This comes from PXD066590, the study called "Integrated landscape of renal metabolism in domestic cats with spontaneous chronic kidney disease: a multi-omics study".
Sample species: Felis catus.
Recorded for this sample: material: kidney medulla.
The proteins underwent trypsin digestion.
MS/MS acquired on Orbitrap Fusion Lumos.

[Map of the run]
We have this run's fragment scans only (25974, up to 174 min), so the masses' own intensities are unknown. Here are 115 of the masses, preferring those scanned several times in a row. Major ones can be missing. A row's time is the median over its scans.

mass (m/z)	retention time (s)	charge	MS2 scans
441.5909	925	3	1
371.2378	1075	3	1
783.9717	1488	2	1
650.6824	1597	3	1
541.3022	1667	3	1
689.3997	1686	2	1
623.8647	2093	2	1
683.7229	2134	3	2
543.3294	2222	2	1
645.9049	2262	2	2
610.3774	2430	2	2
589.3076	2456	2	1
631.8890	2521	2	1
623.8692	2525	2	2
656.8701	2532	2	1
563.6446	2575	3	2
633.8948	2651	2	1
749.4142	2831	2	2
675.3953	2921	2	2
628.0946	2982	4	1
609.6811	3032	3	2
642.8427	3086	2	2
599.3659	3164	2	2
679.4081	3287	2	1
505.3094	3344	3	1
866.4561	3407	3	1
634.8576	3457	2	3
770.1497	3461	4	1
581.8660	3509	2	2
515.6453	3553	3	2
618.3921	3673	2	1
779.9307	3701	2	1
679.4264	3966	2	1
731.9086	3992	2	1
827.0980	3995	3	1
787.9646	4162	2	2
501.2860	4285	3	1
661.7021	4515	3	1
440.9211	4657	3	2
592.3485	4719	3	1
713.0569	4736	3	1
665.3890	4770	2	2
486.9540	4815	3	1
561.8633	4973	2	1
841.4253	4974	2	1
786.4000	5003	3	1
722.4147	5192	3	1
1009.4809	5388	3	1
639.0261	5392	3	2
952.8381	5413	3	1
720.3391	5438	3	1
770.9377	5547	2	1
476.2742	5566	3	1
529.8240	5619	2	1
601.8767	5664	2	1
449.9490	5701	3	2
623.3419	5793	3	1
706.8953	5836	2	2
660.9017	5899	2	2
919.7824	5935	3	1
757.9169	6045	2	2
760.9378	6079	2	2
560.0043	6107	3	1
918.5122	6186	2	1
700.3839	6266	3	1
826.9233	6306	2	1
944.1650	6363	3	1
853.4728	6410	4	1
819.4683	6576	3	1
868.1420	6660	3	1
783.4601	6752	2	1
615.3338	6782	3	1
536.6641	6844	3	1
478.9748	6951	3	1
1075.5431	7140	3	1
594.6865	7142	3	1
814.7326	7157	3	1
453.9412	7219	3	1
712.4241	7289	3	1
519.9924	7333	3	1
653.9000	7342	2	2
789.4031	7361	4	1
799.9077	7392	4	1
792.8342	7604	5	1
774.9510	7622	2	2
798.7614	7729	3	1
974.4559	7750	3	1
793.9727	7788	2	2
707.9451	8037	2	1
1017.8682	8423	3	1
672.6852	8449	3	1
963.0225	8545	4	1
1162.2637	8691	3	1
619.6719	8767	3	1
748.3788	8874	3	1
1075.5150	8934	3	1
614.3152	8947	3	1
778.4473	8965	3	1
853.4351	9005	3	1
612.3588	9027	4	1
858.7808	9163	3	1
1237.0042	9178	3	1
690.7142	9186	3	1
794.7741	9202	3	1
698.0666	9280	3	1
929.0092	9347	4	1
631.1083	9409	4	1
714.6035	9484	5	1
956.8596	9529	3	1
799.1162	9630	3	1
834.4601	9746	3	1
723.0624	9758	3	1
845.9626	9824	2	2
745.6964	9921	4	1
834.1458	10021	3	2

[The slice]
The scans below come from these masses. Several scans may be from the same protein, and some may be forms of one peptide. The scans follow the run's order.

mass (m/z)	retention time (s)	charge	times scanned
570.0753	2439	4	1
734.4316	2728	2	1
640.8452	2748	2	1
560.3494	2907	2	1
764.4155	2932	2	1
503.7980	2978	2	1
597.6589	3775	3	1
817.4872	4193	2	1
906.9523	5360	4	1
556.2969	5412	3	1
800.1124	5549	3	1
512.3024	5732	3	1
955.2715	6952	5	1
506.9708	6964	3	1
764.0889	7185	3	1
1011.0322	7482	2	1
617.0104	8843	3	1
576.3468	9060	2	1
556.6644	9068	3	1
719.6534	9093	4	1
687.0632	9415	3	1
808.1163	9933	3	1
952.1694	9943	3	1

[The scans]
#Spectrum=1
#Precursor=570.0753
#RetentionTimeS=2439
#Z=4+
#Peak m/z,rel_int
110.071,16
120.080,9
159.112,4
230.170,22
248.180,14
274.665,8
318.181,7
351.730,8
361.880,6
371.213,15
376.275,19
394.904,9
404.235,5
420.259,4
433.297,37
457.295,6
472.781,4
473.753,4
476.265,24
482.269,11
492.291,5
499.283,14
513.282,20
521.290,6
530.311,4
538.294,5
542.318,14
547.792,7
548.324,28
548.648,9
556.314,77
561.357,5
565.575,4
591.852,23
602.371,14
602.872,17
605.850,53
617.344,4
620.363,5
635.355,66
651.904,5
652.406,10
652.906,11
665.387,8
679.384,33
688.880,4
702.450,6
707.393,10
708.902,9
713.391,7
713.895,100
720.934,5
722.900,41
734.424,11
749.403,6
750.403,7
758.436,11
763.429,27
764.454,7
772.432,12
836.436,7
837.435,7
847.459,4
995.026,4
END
Hits:
  [+229.1629]-K[+229.1629]DHSGQVFSVVSN[+0.9840]GK[+229.1629]	99%
Fragment ions:
mz,ion
713.895,b9-H2O++
556.314,b6++
635.355,y4
605.850,b7++
722.900,b9++
433.297,y2
679.384,b8++
548.324,y3
763.429,b10-H2O++
230.170,cleaved tag
376.275,y1
110.071,immonium H
371.213,b6+++
772.432,b10++
734.424,y5
482.269,b9+++
120.080,immonium F
351.730,b2++
274.665,y3++
318.181,y4++
702.450,b2
404.235,b7+++
492.291,b5++
420.259,b3++
530.311,y3-H2O
617.344,y4-H2O
565.575,p-H2O++++

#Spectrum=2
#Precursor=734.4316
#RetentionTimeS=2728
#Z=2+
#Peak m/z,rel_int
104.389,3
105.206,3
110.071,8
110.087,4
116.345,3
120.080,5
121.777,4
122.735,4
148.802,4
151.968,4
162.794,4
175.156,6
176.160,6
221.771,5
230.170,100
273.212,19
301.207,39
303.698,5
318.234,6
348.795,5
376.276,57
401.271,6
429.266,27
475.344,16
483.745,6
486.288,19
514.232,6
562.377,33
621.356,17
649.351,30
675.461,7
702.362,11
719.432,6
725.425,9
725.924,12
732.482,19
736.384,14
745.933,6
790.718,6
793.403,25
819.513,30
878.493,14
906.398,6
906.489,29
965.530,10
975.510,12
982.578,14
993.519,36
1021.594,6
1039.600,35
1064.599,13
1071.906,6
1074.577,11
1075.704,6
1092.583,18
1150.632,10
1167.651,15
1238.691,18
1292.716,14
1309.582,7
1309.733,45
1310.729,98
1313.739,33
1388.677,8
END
Hits:
  [+229.1629]-AQGYSGLSVK[+229.1629]	99%
Fragment ions:
mz,ion
230.170,cleaved tag
376.276,y1
301.207,b1
993.519,b8
1039.600,y8
562.377,y3
819.513,y6
649.351,b4
906.489,b7
429.266,b2
793.403,b6
273.212,a1
732.482,y5
486.288,b3
1092.583,b9
621.356,a4
475.344,y2
1167.651,y9
736.384,b5
878.493,a7
982.578,y7
1064.599,a9
975.510,b8-H2O
725.924,p-NH3++
1074.577,b9-H2O
1150.632,y9-NH3
965.530,a8
725.425,p-H2O++
675.461,y4
401.271,a2
1021.594,y8-H2O

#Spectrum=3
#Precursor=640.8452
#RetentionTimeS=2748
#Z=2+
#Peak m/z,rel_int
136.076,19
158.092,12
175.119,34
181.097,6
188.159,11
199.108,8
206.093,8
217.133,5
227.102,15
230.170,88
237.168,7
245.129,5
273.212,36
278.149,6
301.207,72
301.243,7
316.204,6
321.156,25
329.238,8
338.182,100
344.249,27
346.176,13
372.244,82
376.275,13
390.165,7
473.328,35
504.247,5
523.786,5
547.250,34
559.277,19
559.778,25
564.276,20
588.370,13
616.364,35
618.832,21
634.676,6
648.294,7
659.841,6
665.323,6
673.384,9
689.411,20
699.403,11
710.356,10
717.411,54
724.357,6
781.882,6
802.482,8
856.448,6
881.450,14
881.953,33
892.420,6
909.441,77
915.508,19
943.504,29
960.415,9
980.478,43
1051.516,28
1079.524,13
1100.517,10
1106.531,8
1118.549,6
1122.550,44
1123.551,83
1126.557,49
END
Hits:
  [+229.1629]-AAPFTPEYR	99%
Fragment ions:
mz,ion
338.182,y2
230.170,cleaved tag
372.244,b2
909.441,y7
301.207,b1
717.411,b5
980.478,y8
273.212,a1
616.364,b4
547.250,y4-NH3
175.119,y1
943.504,b7
344.249,a2
321.156,y2-NH3
564.276,y4
136.076,immonium Y
915.508,a7
227.102,int PE
588.370,a4
346.176,int PFT
158.092,y1-NH3
699.403,b5-H2O
199.108,int TP
648.294,y5-NH3
390.165,int PEY
181.097,int TP-H2O
665.323,y5
892.420,y7-NH3
245.129,int PF
217.133,int PF-CO

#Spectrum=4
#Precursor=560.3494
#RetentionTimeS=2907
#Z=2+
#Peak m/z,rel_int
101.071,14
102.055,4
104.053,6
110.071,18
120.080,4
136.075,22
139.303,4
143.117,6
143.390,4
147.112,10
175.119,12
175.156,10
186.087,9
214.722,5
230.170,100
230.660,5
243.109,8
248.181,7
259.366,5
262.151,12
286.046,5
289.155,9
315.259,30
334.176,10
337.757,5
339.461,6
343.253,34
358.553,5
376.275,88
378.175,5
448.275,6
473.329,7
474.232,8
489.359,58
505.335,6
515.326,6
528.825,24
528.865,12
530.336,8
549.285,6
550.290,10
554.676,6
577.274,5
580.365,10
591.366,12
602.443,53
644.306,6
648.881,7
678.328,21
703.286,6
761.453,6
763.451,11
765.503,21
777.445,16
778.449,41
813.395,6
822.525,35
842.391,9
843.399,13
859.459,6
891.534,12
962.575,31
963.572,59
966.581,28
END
Hits: no confident match

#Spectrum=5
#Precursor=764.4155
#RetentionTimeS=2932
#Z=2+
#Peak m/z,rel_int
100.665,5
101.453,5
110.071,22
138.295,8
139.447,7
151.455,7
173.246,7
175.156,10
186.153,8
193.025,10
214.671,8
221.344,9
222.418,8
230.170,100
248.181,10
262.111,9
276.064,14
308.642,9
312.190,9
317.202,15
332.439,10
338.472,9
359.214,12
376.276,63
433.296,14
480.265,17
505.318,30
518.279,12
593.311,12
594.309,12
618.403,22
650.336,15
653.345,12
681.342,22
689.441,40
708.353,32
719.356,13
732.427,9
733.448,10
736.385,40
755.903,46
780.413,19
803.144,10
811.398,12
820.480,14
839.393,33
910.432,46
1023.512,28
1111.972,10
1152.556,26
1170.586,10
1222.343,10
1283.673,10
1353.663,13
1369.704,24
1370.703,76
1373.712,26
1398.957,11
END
Hits:
  [+229.1629]-SYNNMALEK[+229.1629]	99%
Fragment ions:
mz,ion
230.170,cleaved tag
376.276,y1
910.432,b6
755.903,p-NH3++
689.441,y4
839.393,b5
708.353,b4
505.318,y2
1023.512,b7
1152.556,b8
618.403,y3
480.265,b2
317.202,b1
820.480,y5
811.398,a5
594.309,b3

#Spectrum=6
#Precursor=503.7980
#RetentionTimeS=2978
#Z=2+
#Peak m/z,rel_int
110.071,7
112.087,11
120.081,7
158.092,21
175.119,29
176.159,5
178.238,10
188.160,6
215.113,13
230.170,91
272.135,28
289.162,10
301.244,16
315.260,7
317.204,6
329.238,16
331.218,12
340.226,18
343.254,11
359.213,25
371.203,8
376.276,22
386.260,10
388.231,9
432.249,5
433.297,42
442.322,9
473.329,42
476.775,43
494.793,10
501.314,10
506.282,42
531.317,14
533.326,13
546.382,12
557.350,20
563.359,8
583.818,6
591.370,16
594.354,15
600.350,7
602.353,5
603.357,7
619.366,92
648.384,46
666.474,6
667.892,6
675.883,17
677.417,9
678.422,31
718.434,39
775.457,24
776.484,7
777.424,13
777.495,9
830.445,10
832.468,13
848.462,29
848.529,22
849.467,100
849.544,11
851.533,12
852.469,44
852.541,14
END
Hits:
  [+229.1629]-EFLVGGR	99%
Fragment ions:
mz,ion
619.366,b3
230.170,cleaved tag
648.384,y6
506.282,b2
718.434,b4
175.119,y1
272.135,y3-NH3
359.213,b1
775.457,b5
158.092,y1-NH3
591.370,a3
215.113,y2-NH3
331.218,a1
112.087,immonium R-NH3
501.314,y5
494.793,p-H2O++
289.162,y3
388.231,y4
371.203,y4-NH3
120.081,immonium F

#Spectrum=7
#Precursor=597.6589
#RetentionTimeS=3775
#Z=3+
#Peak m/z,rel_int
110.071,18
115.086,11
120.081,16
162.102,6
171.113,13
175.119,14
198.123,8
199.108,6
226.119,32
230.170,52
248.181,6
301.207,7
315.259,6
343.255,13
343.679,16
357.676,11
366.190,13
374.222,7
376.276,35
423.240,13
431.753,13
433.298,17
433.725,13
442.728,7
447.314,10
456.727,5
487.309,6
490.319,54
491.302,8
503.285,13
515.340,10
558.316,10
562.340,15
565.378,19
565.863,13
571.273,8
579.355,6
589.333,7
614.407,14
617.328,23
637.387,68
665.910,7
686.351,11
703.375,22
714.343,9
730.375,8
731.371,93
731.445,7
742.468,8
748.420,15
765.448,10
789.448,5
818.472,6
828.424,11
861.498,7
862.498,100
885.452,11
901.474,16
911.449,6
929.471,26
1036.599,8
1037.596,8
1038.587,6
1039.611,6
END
Hits:
  [+229.1629]-LC[+57.0215]NNPTPQFGGK[+229.1629]	99%
Fragment ions:
mz,ion
862.498,y6
731.371,b4
637.387,y4
490.319,y3
230.170,cleaved tag
376.276,y1
226.119,int PQ
929.471,b6
617.328,b3
703.375,a4
433.298,y2
120.081,immonium F
901.474,a6
748.420,y5-NH3
343.255,b1
423.240,y6-NH3++
431.753,y6++
171.113,int PT-CO
503.285,b2
828.424,b5
765.448,y5
714.343,b4-NH3
198.123,int PQ-CO
589.333,a3
315.259,a1
199.108,int PT

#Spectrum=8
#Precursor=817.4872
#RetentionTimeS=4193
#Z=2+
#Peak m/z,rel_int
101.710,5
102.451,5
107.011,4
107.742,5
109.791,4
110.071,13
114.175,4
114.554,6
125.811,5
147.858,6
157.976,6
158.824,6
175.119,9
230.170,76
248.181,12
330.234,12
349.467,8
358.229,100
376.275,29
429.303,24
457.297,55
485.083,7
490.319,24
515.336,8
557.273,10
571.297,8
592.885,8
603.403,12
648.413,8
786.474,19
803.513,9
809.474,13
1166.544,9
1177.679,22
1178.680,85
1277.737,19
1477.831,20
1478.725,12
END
Hits: no peptide assigned

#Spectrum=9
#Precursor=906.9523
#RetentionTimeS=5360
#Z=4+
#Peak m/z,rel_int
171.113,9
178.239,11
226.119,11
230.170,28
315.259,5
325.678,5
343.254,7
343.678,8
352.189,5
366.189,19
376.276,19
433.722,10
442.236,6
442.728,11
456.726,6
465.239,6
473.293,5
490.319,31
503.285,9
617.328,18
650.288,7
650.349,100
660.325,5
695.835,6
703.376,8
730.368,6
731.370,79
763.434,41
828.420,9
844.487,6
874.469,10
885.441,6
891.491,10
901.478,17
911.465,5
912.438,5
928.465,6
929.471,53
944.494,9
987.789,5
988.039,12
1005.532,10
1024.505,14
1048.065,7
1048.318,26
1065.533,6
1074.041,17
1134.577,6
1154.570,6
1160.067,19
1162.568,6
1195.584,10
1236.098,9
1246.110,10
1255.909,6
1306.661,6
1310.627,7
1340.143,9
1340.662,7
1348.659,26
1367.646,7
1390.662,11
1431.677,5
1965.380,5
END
Relative to scan 7, the neutral mass is about 1833.83 Da heavier. The peaks in common include scan 7's b1, b2, b3, b4, b5, b6 and y1. Shifted by that mass, divided by the ion's charge: that scan's y6++ to 1348.659 (y20++ here).
Hits:
  [+229.1629]-LC[+57.0215]NNPTPQFGGK[+229.1629]DC[+57.0215]VGDATENQIC[+57.0215]NK[+229.1629]	99%
Fragment ions:
mz,ion
650.349,y3
731.370,b4
929.471,b6
763.434,y4
490.319,y2
230.170,cleaved tag
1348.659,y20++
1160.067,b17++
376.276,y1
617.328,b3
901.478,a6
1074.041,b15++
1024.505,b14++
1390.662,y21-NH3++
226.119,int PQ
1246.110,b19++
874.469,y5-NH3
1195.584,b18++
1005.532,y6
891.491,y5
1236.098,y18++
944.494,b13++
1340.143,y20-NH3++
503.285,b2
828.420,b5
703.376,a4
1310.627,b20++
343.254,b1
1367.646,b21++
1340.662,b10-H2O
1162.568,y17++
1306.661,y9
844.487,int PQFGGK[+229.1629]
1065.533,b15-NH3++
1134.577,y7
912.438,b6-NH3
1431.677,b22++
473.293,y2-NH3
325.678,y3++
315.259,a1
911.465,b6-H2O

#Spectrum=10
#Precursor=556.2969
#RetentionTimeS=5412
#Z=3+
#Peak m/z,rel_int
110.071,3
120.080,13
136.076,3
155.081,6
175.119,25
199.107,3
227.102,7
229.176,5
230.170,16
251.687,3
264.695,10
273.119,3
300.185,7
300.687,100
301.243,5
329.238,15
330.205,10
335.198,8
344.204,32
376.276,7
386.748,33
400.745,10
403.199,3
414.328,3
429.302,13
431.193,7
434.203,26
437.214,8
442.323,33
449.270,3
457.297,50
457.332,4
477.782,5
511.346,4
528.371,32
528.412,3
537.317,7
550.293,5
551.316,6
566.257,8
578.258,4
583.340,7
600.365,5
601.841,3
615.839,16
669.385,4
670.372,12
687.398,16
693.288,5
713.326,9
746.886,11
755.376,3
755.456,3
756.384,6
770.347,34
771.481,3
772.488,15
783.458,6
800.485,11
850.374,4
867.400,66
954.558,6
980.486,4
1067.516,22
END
Hits:
  [+229.1629]-RVDSIPGFEFDR	99%
Fragment ions:
mz,ion
300.687,b3++
867.400,y7
770.347,y6
344.204,b4++
434.203,y7++
175.119,y1
1067.516,y9
687.398,b4
615.839,b9++
230.170,cleaved tag
772.488,a5
120.080,immonium F
670.372,b4-NH3
746.886,b11++
800.485,b5
400.745,b5++
713.326,y5
437.214,y3
566.257,y4
335.198,b4-H2O++
431.193,int PGFE
583.340,b3-NH3
551.316,b8++
783.458,b5-NH3
954.558,b7
155.081,int PG
477.782,b7++
693.288,int PGFEFD
600.365,b3
550.293,p-H2O+++
850.374,y7-NH3
669.385,b4-H2O
578.258,int PGFEF
980.486,y8
273.119,y2-NH3
449.270,b6++

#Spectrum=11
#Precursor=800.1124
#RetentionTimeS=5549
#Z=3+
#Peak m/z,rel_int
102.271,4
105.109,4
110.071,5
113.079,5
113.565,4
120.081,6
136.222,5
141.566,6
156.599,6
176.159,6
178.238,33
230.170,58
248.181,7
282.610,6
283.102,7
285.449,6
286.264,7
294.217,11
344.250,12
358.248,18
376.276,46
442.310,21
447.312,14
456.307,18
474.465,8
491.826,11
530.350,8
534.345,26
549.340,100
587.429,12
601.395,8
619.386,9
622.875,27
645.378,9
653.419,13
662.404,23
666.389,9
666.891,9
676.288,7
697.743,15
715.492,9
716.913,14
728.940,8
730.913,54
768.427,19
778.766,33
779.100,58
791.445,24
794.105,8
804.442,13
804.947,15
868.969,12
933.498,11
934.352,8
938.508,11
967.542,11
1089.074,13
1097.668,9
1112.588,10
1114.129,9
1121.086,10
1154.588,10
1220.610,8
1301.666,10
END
Hits:
  [+229.1629]-K[+229.1629]QPVADFSEFEQSAK[+229.1629]	99%
Fragment ions:
mz,ion
549.340,b6++
230.170,cleaved tag
730.913,b9++
376.276,y1
622.875,b7++
534.345,y3
791.445,y5
662.404,y4
358.248,b2++
456.307,b4++
804.947,b10++ M+1
447.312,y2
804.442,b10++
587.429,b1
868.969,b11++
938.508,y6
491.826,b5++
294.217,b1++
1301.666,y9
1154.588,y8
666.891,b8++ M+1
715.492,b2
1097.668,b6
645.378,y4-NH3
666.389,b8++
794.105,p-H2O+++
120.081,immonium F

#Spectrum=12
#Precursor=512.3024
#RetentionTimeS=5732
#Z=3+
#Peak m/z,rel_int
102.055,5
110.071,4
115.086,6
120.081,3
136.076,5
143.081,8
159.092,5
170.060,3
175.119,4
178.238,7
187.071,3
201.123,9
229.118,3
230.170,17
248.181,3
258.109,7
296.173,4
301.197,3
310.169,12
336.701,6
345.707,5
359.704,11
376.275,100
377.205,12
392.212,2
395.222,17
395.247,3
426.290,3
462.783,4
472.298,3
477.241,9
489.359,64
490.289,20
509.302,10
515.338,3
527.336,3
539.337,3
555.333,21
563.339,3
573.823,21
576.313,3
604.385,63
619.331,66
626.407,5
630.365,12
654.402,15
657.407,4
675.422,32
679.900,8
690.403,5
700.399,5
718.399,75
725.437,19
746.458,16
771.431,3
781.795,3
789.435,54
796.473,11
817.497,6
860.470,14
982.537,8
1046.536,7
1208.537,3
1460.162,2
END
Hits:
  [+229.1629]-M[+15.9949]LEVAAADIK[+229.1629]	99%
Fragment ions:
mz,ion
376.275,y1
718.399,b4
619.331,b3
489.359,y2
604.385,y3
789.435,b5
675.422,y4
555.333,b3-CH4SO
490.289,b2
725.437,b5-CH4SO
230.170,cleaved tag
746.458,y5
654.402,b4-CH4SO
860.470,b6
377.205,b1
796.473,b6-CH4SO
201.123,int EV-CO
982.537,b8-CH4SO
143.081,int AA
1046.536,b8
258.109,int AAD
817.497,y6
115.086,int AA-CO
102.055,immonium E
690.403,a4
657.407,y4-H2O
187.071,int AD
771.431,b5-H2O
426.290,b2-CH4SO
229.118,int EV

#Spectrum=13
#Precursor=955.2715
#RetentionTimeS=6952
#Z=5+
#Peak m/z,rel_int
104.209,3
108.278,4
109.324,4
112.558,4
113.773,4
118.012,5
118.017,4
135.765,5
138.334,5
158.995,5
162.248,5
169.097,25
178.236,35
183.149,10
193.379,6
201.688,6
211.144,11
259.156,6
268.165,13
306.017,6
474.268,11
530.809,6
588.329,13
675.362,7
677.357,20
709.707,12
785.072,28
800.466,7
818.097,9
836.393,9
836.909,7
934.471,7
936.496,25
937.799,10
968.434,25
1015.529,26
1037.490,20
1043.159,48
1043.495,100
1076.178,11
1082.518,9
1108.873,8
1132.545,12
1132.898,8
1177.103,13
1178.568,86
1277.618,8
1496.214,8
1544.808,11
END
Hits:
  [+229.1629]-RSDGK[+229.1629]PEQATVEDTGPPEVNEDDSDVPAVVPLSEYDAVER as its M+2 isotope	85%
  something unlisted	15%
Fragment ions:
mz,ion
1043.495,b25+++ M+1
1178.568,y10
1043.159,b25+++
785.072,b18+++
1015.529,b15++
169.097,int PA
968.434,y8
936.496,b13++
677.357,b15+++
268.165,int VPA
588.329,b3
1177.103,b18++
709.707,b16+++
1076.178,b26+++
1544.808,y14
211.144,int PL
474.268,y4
183.149,int PL-CO
818.097,b19+++

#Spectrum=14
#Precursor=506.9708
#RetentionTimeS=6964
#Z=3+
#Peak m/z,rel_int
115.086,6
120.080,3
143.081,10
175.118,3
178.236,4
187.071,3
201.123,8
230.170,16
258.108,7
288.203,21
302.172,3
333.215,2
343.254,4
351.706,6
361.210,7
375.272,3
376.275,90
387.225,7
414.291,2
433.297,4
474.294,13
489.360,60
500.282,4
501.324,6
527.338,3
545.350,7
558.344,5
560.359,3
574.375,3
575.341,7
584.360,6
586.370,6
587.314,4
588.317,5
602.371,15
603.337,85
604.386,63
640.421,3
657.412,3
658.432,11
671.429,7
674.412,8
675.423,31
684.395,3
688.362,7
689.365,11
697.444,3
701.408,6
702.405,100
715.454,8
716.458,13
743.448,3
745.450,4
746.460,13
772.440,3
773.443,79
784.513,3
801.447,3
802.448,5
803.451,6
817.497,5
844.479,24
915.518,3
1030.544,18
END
Relative to scan 12, the neutral mass is about 15.99 Da lighter. Recurring here: scan 12's y1, y2, y3, y4, y5 and y6. Moved by the same mass: scan 12's b1 to 361.210, b2 to 474.294, b3 to 603.337, b4 to 702.405, b5 to 773.443.
Hits:
  [+229.1629]-MLEVAAADIK[+229.1629]	99%
Fragment ions:
mz,ion
702.405,b4
376.275,y1
603.337,b3
773.443,b5
604.386,y3
489.360,y2
675.423,y4
844.479,b6
1030.544,b8
230.170,cleaved tag
474.294,b2
746.460,y5
143.081,int AA
674.412,a4
361.210,b1
258.108,int AAD
575.341,a3
586.370,y3-H2O
115.086,int AA-CO
817.497,y6
745.450,a5
915.518,b7
657.412,y4-H2O
684.395,b4-H2O
187.071,int AD
333.215,a1

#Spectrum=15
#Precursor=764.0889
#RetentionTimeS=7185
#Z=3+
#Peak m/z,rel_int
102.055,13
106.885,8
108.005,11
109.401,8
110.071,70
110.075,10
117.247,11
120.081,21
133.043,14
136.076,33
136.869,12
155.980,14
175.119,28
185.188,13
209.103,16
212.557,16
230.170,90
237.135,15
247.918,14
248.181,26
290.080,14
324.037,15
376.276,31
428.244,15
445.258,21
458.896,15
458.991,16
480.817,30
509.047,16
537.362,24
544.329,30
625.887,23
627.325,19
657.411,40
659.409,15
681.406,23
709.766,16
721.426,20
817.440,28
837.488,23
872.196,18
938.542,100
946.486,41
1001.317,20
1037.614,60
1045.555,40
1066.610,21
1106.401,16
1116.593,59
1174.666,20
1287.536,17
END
Hits:
  [+229.1629]-SQVIC[+57.0215]EVAHVTLQGGPPLR	99%
Fragment ions:
mz,ion
938.542,y9
230.170,cleaved tag
110.071,immonium H
1037.614,y10
1116.593,b8
946.486,b6
657.411,b4
1045.555,b7
544.329,b3
175.119,y1
817.440,b5
837.488,y8
445.258,b2
1174.666,y11
627.325,b9++
209.103,int AH
237.135,int HV
290.080,int C[+57.0215]E
133.043,immonium C(cam)
102.055,immonium E

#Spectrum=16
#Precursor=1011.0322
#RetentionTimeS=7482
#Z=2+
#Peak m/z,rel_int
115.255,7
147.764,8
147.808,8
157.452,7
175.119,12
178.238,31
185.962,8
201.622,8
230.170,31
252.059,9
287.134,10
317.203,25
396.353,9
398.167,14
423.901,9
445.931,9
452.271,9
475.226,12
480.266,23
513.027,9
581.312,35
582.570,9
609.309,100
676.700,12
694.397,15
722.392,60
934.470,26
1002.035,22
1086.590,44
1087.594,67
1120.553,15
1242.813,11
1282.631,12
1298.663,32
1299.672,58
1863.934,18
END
Hits: unassigned

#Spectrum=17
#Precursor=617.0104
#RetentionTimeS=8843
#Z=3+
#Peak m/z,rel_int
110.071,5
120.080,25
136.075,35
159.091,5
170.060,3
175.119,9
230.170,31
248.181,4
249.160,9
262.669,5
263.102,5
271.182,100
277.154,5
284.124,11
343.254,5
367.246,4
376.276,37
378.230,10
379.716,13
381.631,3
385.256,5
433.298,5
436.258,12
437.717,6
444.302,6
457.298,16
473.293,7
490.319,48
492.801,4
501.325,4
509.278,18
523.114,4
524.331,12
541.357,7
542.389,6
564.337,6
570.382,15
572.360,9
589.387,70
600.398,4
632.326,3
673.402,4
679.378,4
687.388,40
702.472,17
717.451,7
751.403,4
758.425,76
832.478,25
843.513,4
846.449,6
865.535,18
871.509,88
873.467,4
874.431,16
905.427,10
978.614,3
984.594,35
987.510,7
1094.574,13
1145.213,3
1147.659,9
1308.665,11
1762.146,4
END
Hits:
  [+229.1629]-LNIFDFDVDPLRR	99%
Fragment ions:
mz,ion
271.182,y4++
230.170,cleaved tag
832.478,b5
120.080,immonium F
509.278,y8++
457.298,b2
570.382,b3
1094.574,b7
524.331,y4-NH3
1308.665,b9
378.230,y6++
175.119,y1
541.357,y4
717.451,b4
444.302,y3
542.389,a3
262.669,y4-NH3++
343.254,b1
367.246,int PLR

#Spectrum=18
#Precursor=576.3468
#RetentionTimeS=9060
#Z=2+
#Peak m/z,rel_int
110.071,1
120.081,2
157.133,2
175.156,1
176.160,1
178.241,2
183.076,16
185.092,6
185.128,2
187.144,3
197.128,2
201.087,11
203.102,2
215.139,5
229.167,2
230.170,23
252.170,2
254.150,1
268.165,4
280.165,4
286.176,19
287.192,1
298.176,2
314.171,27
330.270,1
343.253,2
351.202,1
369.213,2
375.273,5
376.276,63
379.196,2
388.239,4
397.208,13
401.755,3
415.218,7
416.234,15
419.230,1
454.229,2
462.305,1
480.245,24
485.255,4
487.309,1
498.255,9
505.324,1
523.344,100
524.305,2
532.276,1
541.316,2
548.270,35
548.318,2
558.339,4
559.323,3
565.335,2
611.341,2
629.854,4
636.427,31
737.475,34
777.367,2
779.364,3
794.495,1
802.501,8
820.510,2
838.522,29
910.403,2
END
Hits:
  [+42.0106]-SALTTLFK[+229.1629]	99%
Fragment ions:
mz,ion
523.344,y2
376.276,y1
737.475,y4
636.427,y3
838.522,y5
314.171,b3
230.170,cleaved tag
286.176,a3
183.076,b2-H2O
397.208,b4-H2O
201.087,b2
498.255,b5-H2O
415.218,b4
185.092,int TT-H2O
215.139,int LT
187.144,int LT-CO
120.081,immonium F
197.128,int LT-H2O
611.341,b6-H2O
203.102,int TT
185.128,int AL
820.510,y5-H2O
157.133,int AL-CO

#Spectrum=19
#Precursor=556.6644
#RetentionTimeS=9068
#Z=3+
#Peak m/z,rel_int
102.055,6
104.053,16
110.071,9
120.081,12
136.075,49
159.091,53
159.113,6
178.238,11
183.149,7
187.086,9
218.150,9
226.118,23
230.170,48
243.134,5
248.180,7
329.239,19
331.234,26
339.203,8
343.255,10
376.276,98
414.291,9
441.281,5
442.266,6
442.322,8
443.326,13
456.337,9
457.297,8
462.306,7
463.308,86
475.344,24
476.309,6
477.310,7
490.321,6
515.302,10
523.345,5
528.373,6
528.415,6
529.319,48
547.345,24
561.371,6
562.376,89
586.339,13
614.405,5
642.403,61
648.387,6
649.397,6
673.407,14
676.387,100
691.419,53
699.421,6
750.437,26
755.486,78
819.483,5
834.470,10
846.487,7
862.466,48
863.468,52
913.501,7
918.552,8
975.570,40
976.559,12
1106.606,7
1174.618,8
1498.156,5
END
Hits:
  [+229.1629]-ALDLLYGMVSK[+229.1629]	99%
Fragment ions:
mz,ion
676.387,y4-NH3
376.276,y1
562.376,y3
463.308,y2
755.486,b5
642.403,b4
136.075,immonium Y
529.319,b3
230.170,cleaved tag
975.570,b7
750.437,y5
104.053,immonium M
414.291,b2
918.552,b6
913.501,y6
1106.606,b8
614.405,a4

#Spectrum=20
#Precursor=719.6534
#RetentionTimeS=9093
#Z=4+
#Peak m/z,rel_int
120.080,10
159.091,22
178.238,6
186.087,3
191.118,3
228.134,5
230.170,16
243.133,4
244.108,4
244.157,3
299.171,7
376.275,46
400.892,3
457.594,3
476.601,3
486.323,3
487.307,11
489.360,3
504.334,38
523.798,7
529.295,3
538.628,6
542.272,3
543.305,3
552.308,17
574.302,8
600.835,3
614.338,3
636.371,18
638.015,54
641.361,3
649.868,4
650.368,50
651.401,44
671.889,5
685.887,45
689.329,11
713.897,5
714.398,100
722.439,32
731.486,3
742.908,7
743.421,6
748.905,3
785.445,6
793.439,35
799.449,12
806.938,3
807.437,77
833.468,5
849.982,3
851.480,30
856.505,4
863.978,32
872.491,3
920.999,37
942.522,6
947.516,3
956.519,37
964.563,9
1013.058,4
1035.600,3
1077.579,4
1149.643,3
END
Hits:
  [+229.1629]-GATDDK[+229.1629]GPVAGWLNALEAFQK[+229.1629]	99%
Fragment ions:
mz,ion
714.398,b11++
807.437,b12++
650.368,b9++
376.275,y1
685.887,b10++
651.401,y3
504.334,y2
920.999,b14++
956.519,b15++
722.439,y4
863.978,b13++
851.480,y5
159.091,immonium W
552.308,b7++
230.170,cleaved tag
487.307,y2-NH3
689.329,b5
120.080,immonium F
964.563,y6
574.302,b4
523.798,b6++
299.171,int LNA
833.468,y5-H2O
228.134,int LN
244.108,int GW
243.133,int LE
1013.058,b16++
1077.579,b17++
1149.643,y8
600.835,b8++
486.323,y2-H2O
244.157,y2-NH3++
947.516,b15-H2O++
186.087,int NA
641.361,b9-H2O++
1035.600,y7
543.305,b7-H2O++

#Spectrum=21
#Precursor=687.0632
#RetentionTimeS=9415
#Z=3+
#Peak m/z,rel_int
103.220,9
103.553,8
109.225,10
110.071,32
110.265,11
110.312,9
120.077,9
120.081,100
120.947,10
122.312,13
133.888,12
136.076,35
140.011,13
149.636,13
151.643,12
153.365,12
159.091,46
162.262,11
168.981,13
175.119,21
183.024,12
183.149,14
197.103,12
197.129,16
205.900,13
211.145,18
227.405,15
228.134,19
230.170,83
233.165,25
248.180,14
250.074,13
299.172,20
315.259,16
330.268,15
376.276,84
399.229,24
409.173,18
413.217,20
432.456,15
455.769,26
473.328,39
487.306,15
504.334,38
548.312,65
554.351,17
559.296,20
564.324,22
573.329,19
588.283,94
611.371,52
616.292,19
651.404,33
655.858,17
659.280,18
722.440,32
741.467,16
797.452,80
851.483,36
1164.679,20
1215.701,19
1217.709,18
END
Against scan 20, this peptide measures about 816.42 Da lighter. The peaks in common include scan 20's y1, y2, y3, y4 and y5.
Hits:
  [+229.1629]-GPVAGWLNALEAFQK[+229.1629]	99%
Fragment ions:
mz,ion
120.081,immonium F
376.276,y1
230.170,cleaved tag
797.452,b6
611.371,b5
159.091,immonium W
504.334,y2
851.483,y5
651.404,y3
722.440,y4
299.172,int LNA
228.134,int VAG
554.351,b4
487.306,y2-NH3

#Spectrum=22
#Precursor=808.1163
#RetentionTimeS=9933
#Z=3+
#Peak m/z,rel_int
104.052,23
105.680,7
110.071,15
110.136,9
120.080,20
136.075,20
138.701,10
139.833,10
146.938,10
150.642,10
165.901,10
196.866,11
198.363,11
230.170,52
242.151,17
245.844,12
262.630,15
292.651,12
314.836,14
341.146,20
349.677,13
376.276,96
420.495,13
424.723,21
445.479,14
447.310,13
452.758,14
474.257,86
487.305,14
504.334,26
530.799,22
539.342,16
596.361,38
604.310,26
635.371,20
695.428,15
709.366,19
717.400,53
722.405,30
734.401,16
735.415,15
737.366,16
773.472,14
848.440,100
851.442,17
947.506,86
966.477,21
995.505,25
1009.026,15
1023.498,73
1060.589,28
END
Hits:
  [+229.1629]-TASDLMVLLLLGDESMQK[+229.1629]	99%
Fragment ions:
mz,ion
848.440,b6
376.276,y1
947.506,b7
1023.498,y7
717.400,b5
230.170,cleaved tag
722.405,y4
1060.589,b8
504.334,y2
604.310,b4
104.052,immonium M
966.477,y6
635.371,y3
851.442,y5
487.305,y2-NH3

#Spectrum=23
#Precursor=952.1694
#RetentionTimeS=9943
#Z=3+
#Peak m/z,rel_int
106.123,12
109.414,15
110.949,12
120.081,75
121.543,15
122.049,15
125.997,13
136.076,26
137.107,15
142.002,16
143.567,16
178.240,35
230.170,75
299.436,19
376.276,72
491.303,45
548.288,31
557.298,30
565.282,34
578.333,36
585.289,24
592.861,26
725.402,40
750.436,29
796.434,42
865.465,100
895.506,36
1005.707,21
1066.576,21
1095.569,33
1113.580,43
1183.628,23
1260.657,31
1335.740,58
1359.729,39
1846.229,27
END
Hits:
  [+229.1629]-FYPLDFTFVC[+57.0215]PTEIVAFSDK[+229.1629]	90%
Fragment ions:
mz,ion
865.465,b5
230.170,cleaved tag
120.081,immonium F
376.276,y1
1335.740,y10
491.303,y2
1113.580,b7
796.434,y5
725.402,y4
1359.729,b9
895.506,y6
578.333,y3
1095.569,b7-H2O
1260.657,b8
750.436,b4
136.076,immonium Y

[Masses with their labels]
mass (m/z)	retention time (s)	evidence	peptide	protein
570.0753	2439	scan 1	[+229.1629]-K[+229.1629]DHSGQVFSVVSN[+0.9840]GK[+229.1629]	THBS1
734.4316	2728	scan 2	[+229.1629]-AQGYSGLSVK[+229.1629]	THBS1
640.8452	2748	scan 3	[+229.1629]-AAPFTPEYR	PPA1
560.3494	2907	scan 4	unassigned	-
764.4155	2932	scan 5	[+229.1629]-SYNNMALEK[+229.1629]	SLC5A12
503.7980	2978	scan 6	[+229.1629]-EFLVGGR	SLC5A12
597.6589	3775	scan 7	[+229.1629]-LC[+57.0215]NNPTPQFGGK[+229.1629]	THBS1
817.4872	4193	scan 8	unassigned	-
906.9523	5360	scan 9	[+229.1629]-LC[+57.0215]NNPTPQFGGK[+229.1629]DC[+57.0215]VGDATENQIC[+57.0215]NK[+229.1629]	THBS1
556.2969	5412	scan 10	[+229.1629]-RVDSIPGFEFDR	RNPEP
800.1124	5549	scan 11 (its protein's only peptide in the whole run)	[+229.1629]-K[+229.1629]QPVADFSEFEQSAK[+229.1629]	SEMA4D (rests on one peptide)
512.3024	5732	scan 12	[+229.1629]-M[+15.9949]LEVAAADIK[+229.1629]	CNDP2
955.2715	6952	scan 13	[+229.1629]-RSDGK[+229.1629]PEQATVEDTGPPEVNEDDSDVPAVVPLSEYDAVER as its M+2 isotope	AKAP12
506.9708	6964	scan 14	[+229.1629]-MLEVAAADIK[+229.1629]	CNDP2
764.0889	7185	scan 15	[+229.1629]-SQVIC[+57.0215]EVAHVTLQGGPPLR	SIRPA
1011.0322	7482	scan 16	unassigned	-
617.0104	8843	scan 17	[+229.1629]-LNIFDFDVDPLRR	SLC5A12
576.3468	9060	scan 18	[+42.0106]-SALTTLFK[+229.1629]	CNDP2
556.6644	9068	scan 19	[+229.1629]-ALDLLYGMVSK[+229.1629]	AP3D1
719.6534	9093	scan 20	[+229.1629]-GATDDK[+229.1629]GPVAGWLNALEAFQK[+229.1629]	CNDP2
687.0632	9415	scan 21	[+229.1629]-GPVAGWLNALEAFQK[+229.1629]	CNDP2
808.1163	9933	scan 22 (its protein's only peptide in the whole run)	[+229.1629]-TASDLMVLLLLGDESMQK[+229.1629]	RAP1GDS1 (rests on one peptide)
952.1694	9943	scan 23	[+229.1629]-FYPLDFTFVC[+57.0215]PTEIVAFSDK[+229.1629]	PRDX3

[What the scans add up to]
- Scans 1, 2, 7 and 9: 4 peptides of Thrombospondin 1 (THBS1, A0ABI7YQD1). These scans cover residues 110-124, 518-543 and 1055-1064 of its 1170 residues.
- Scans 5, 6 and 17: 3 peptides of Solute carrier family 5 member 12 (SLC5A12, A0ABI7XJU8). These scans cover residues 40-46, 223-235 and 607-615 of its 619 residues.
- Scans 12, 14, 18, 20 and 21: 4 peptides of Cytosolic non-specific dipeptidase (CNDP2, A0ABI7X4T6). These scans cover residues 2-9, 44-53 and 129-149 of its 475 residues.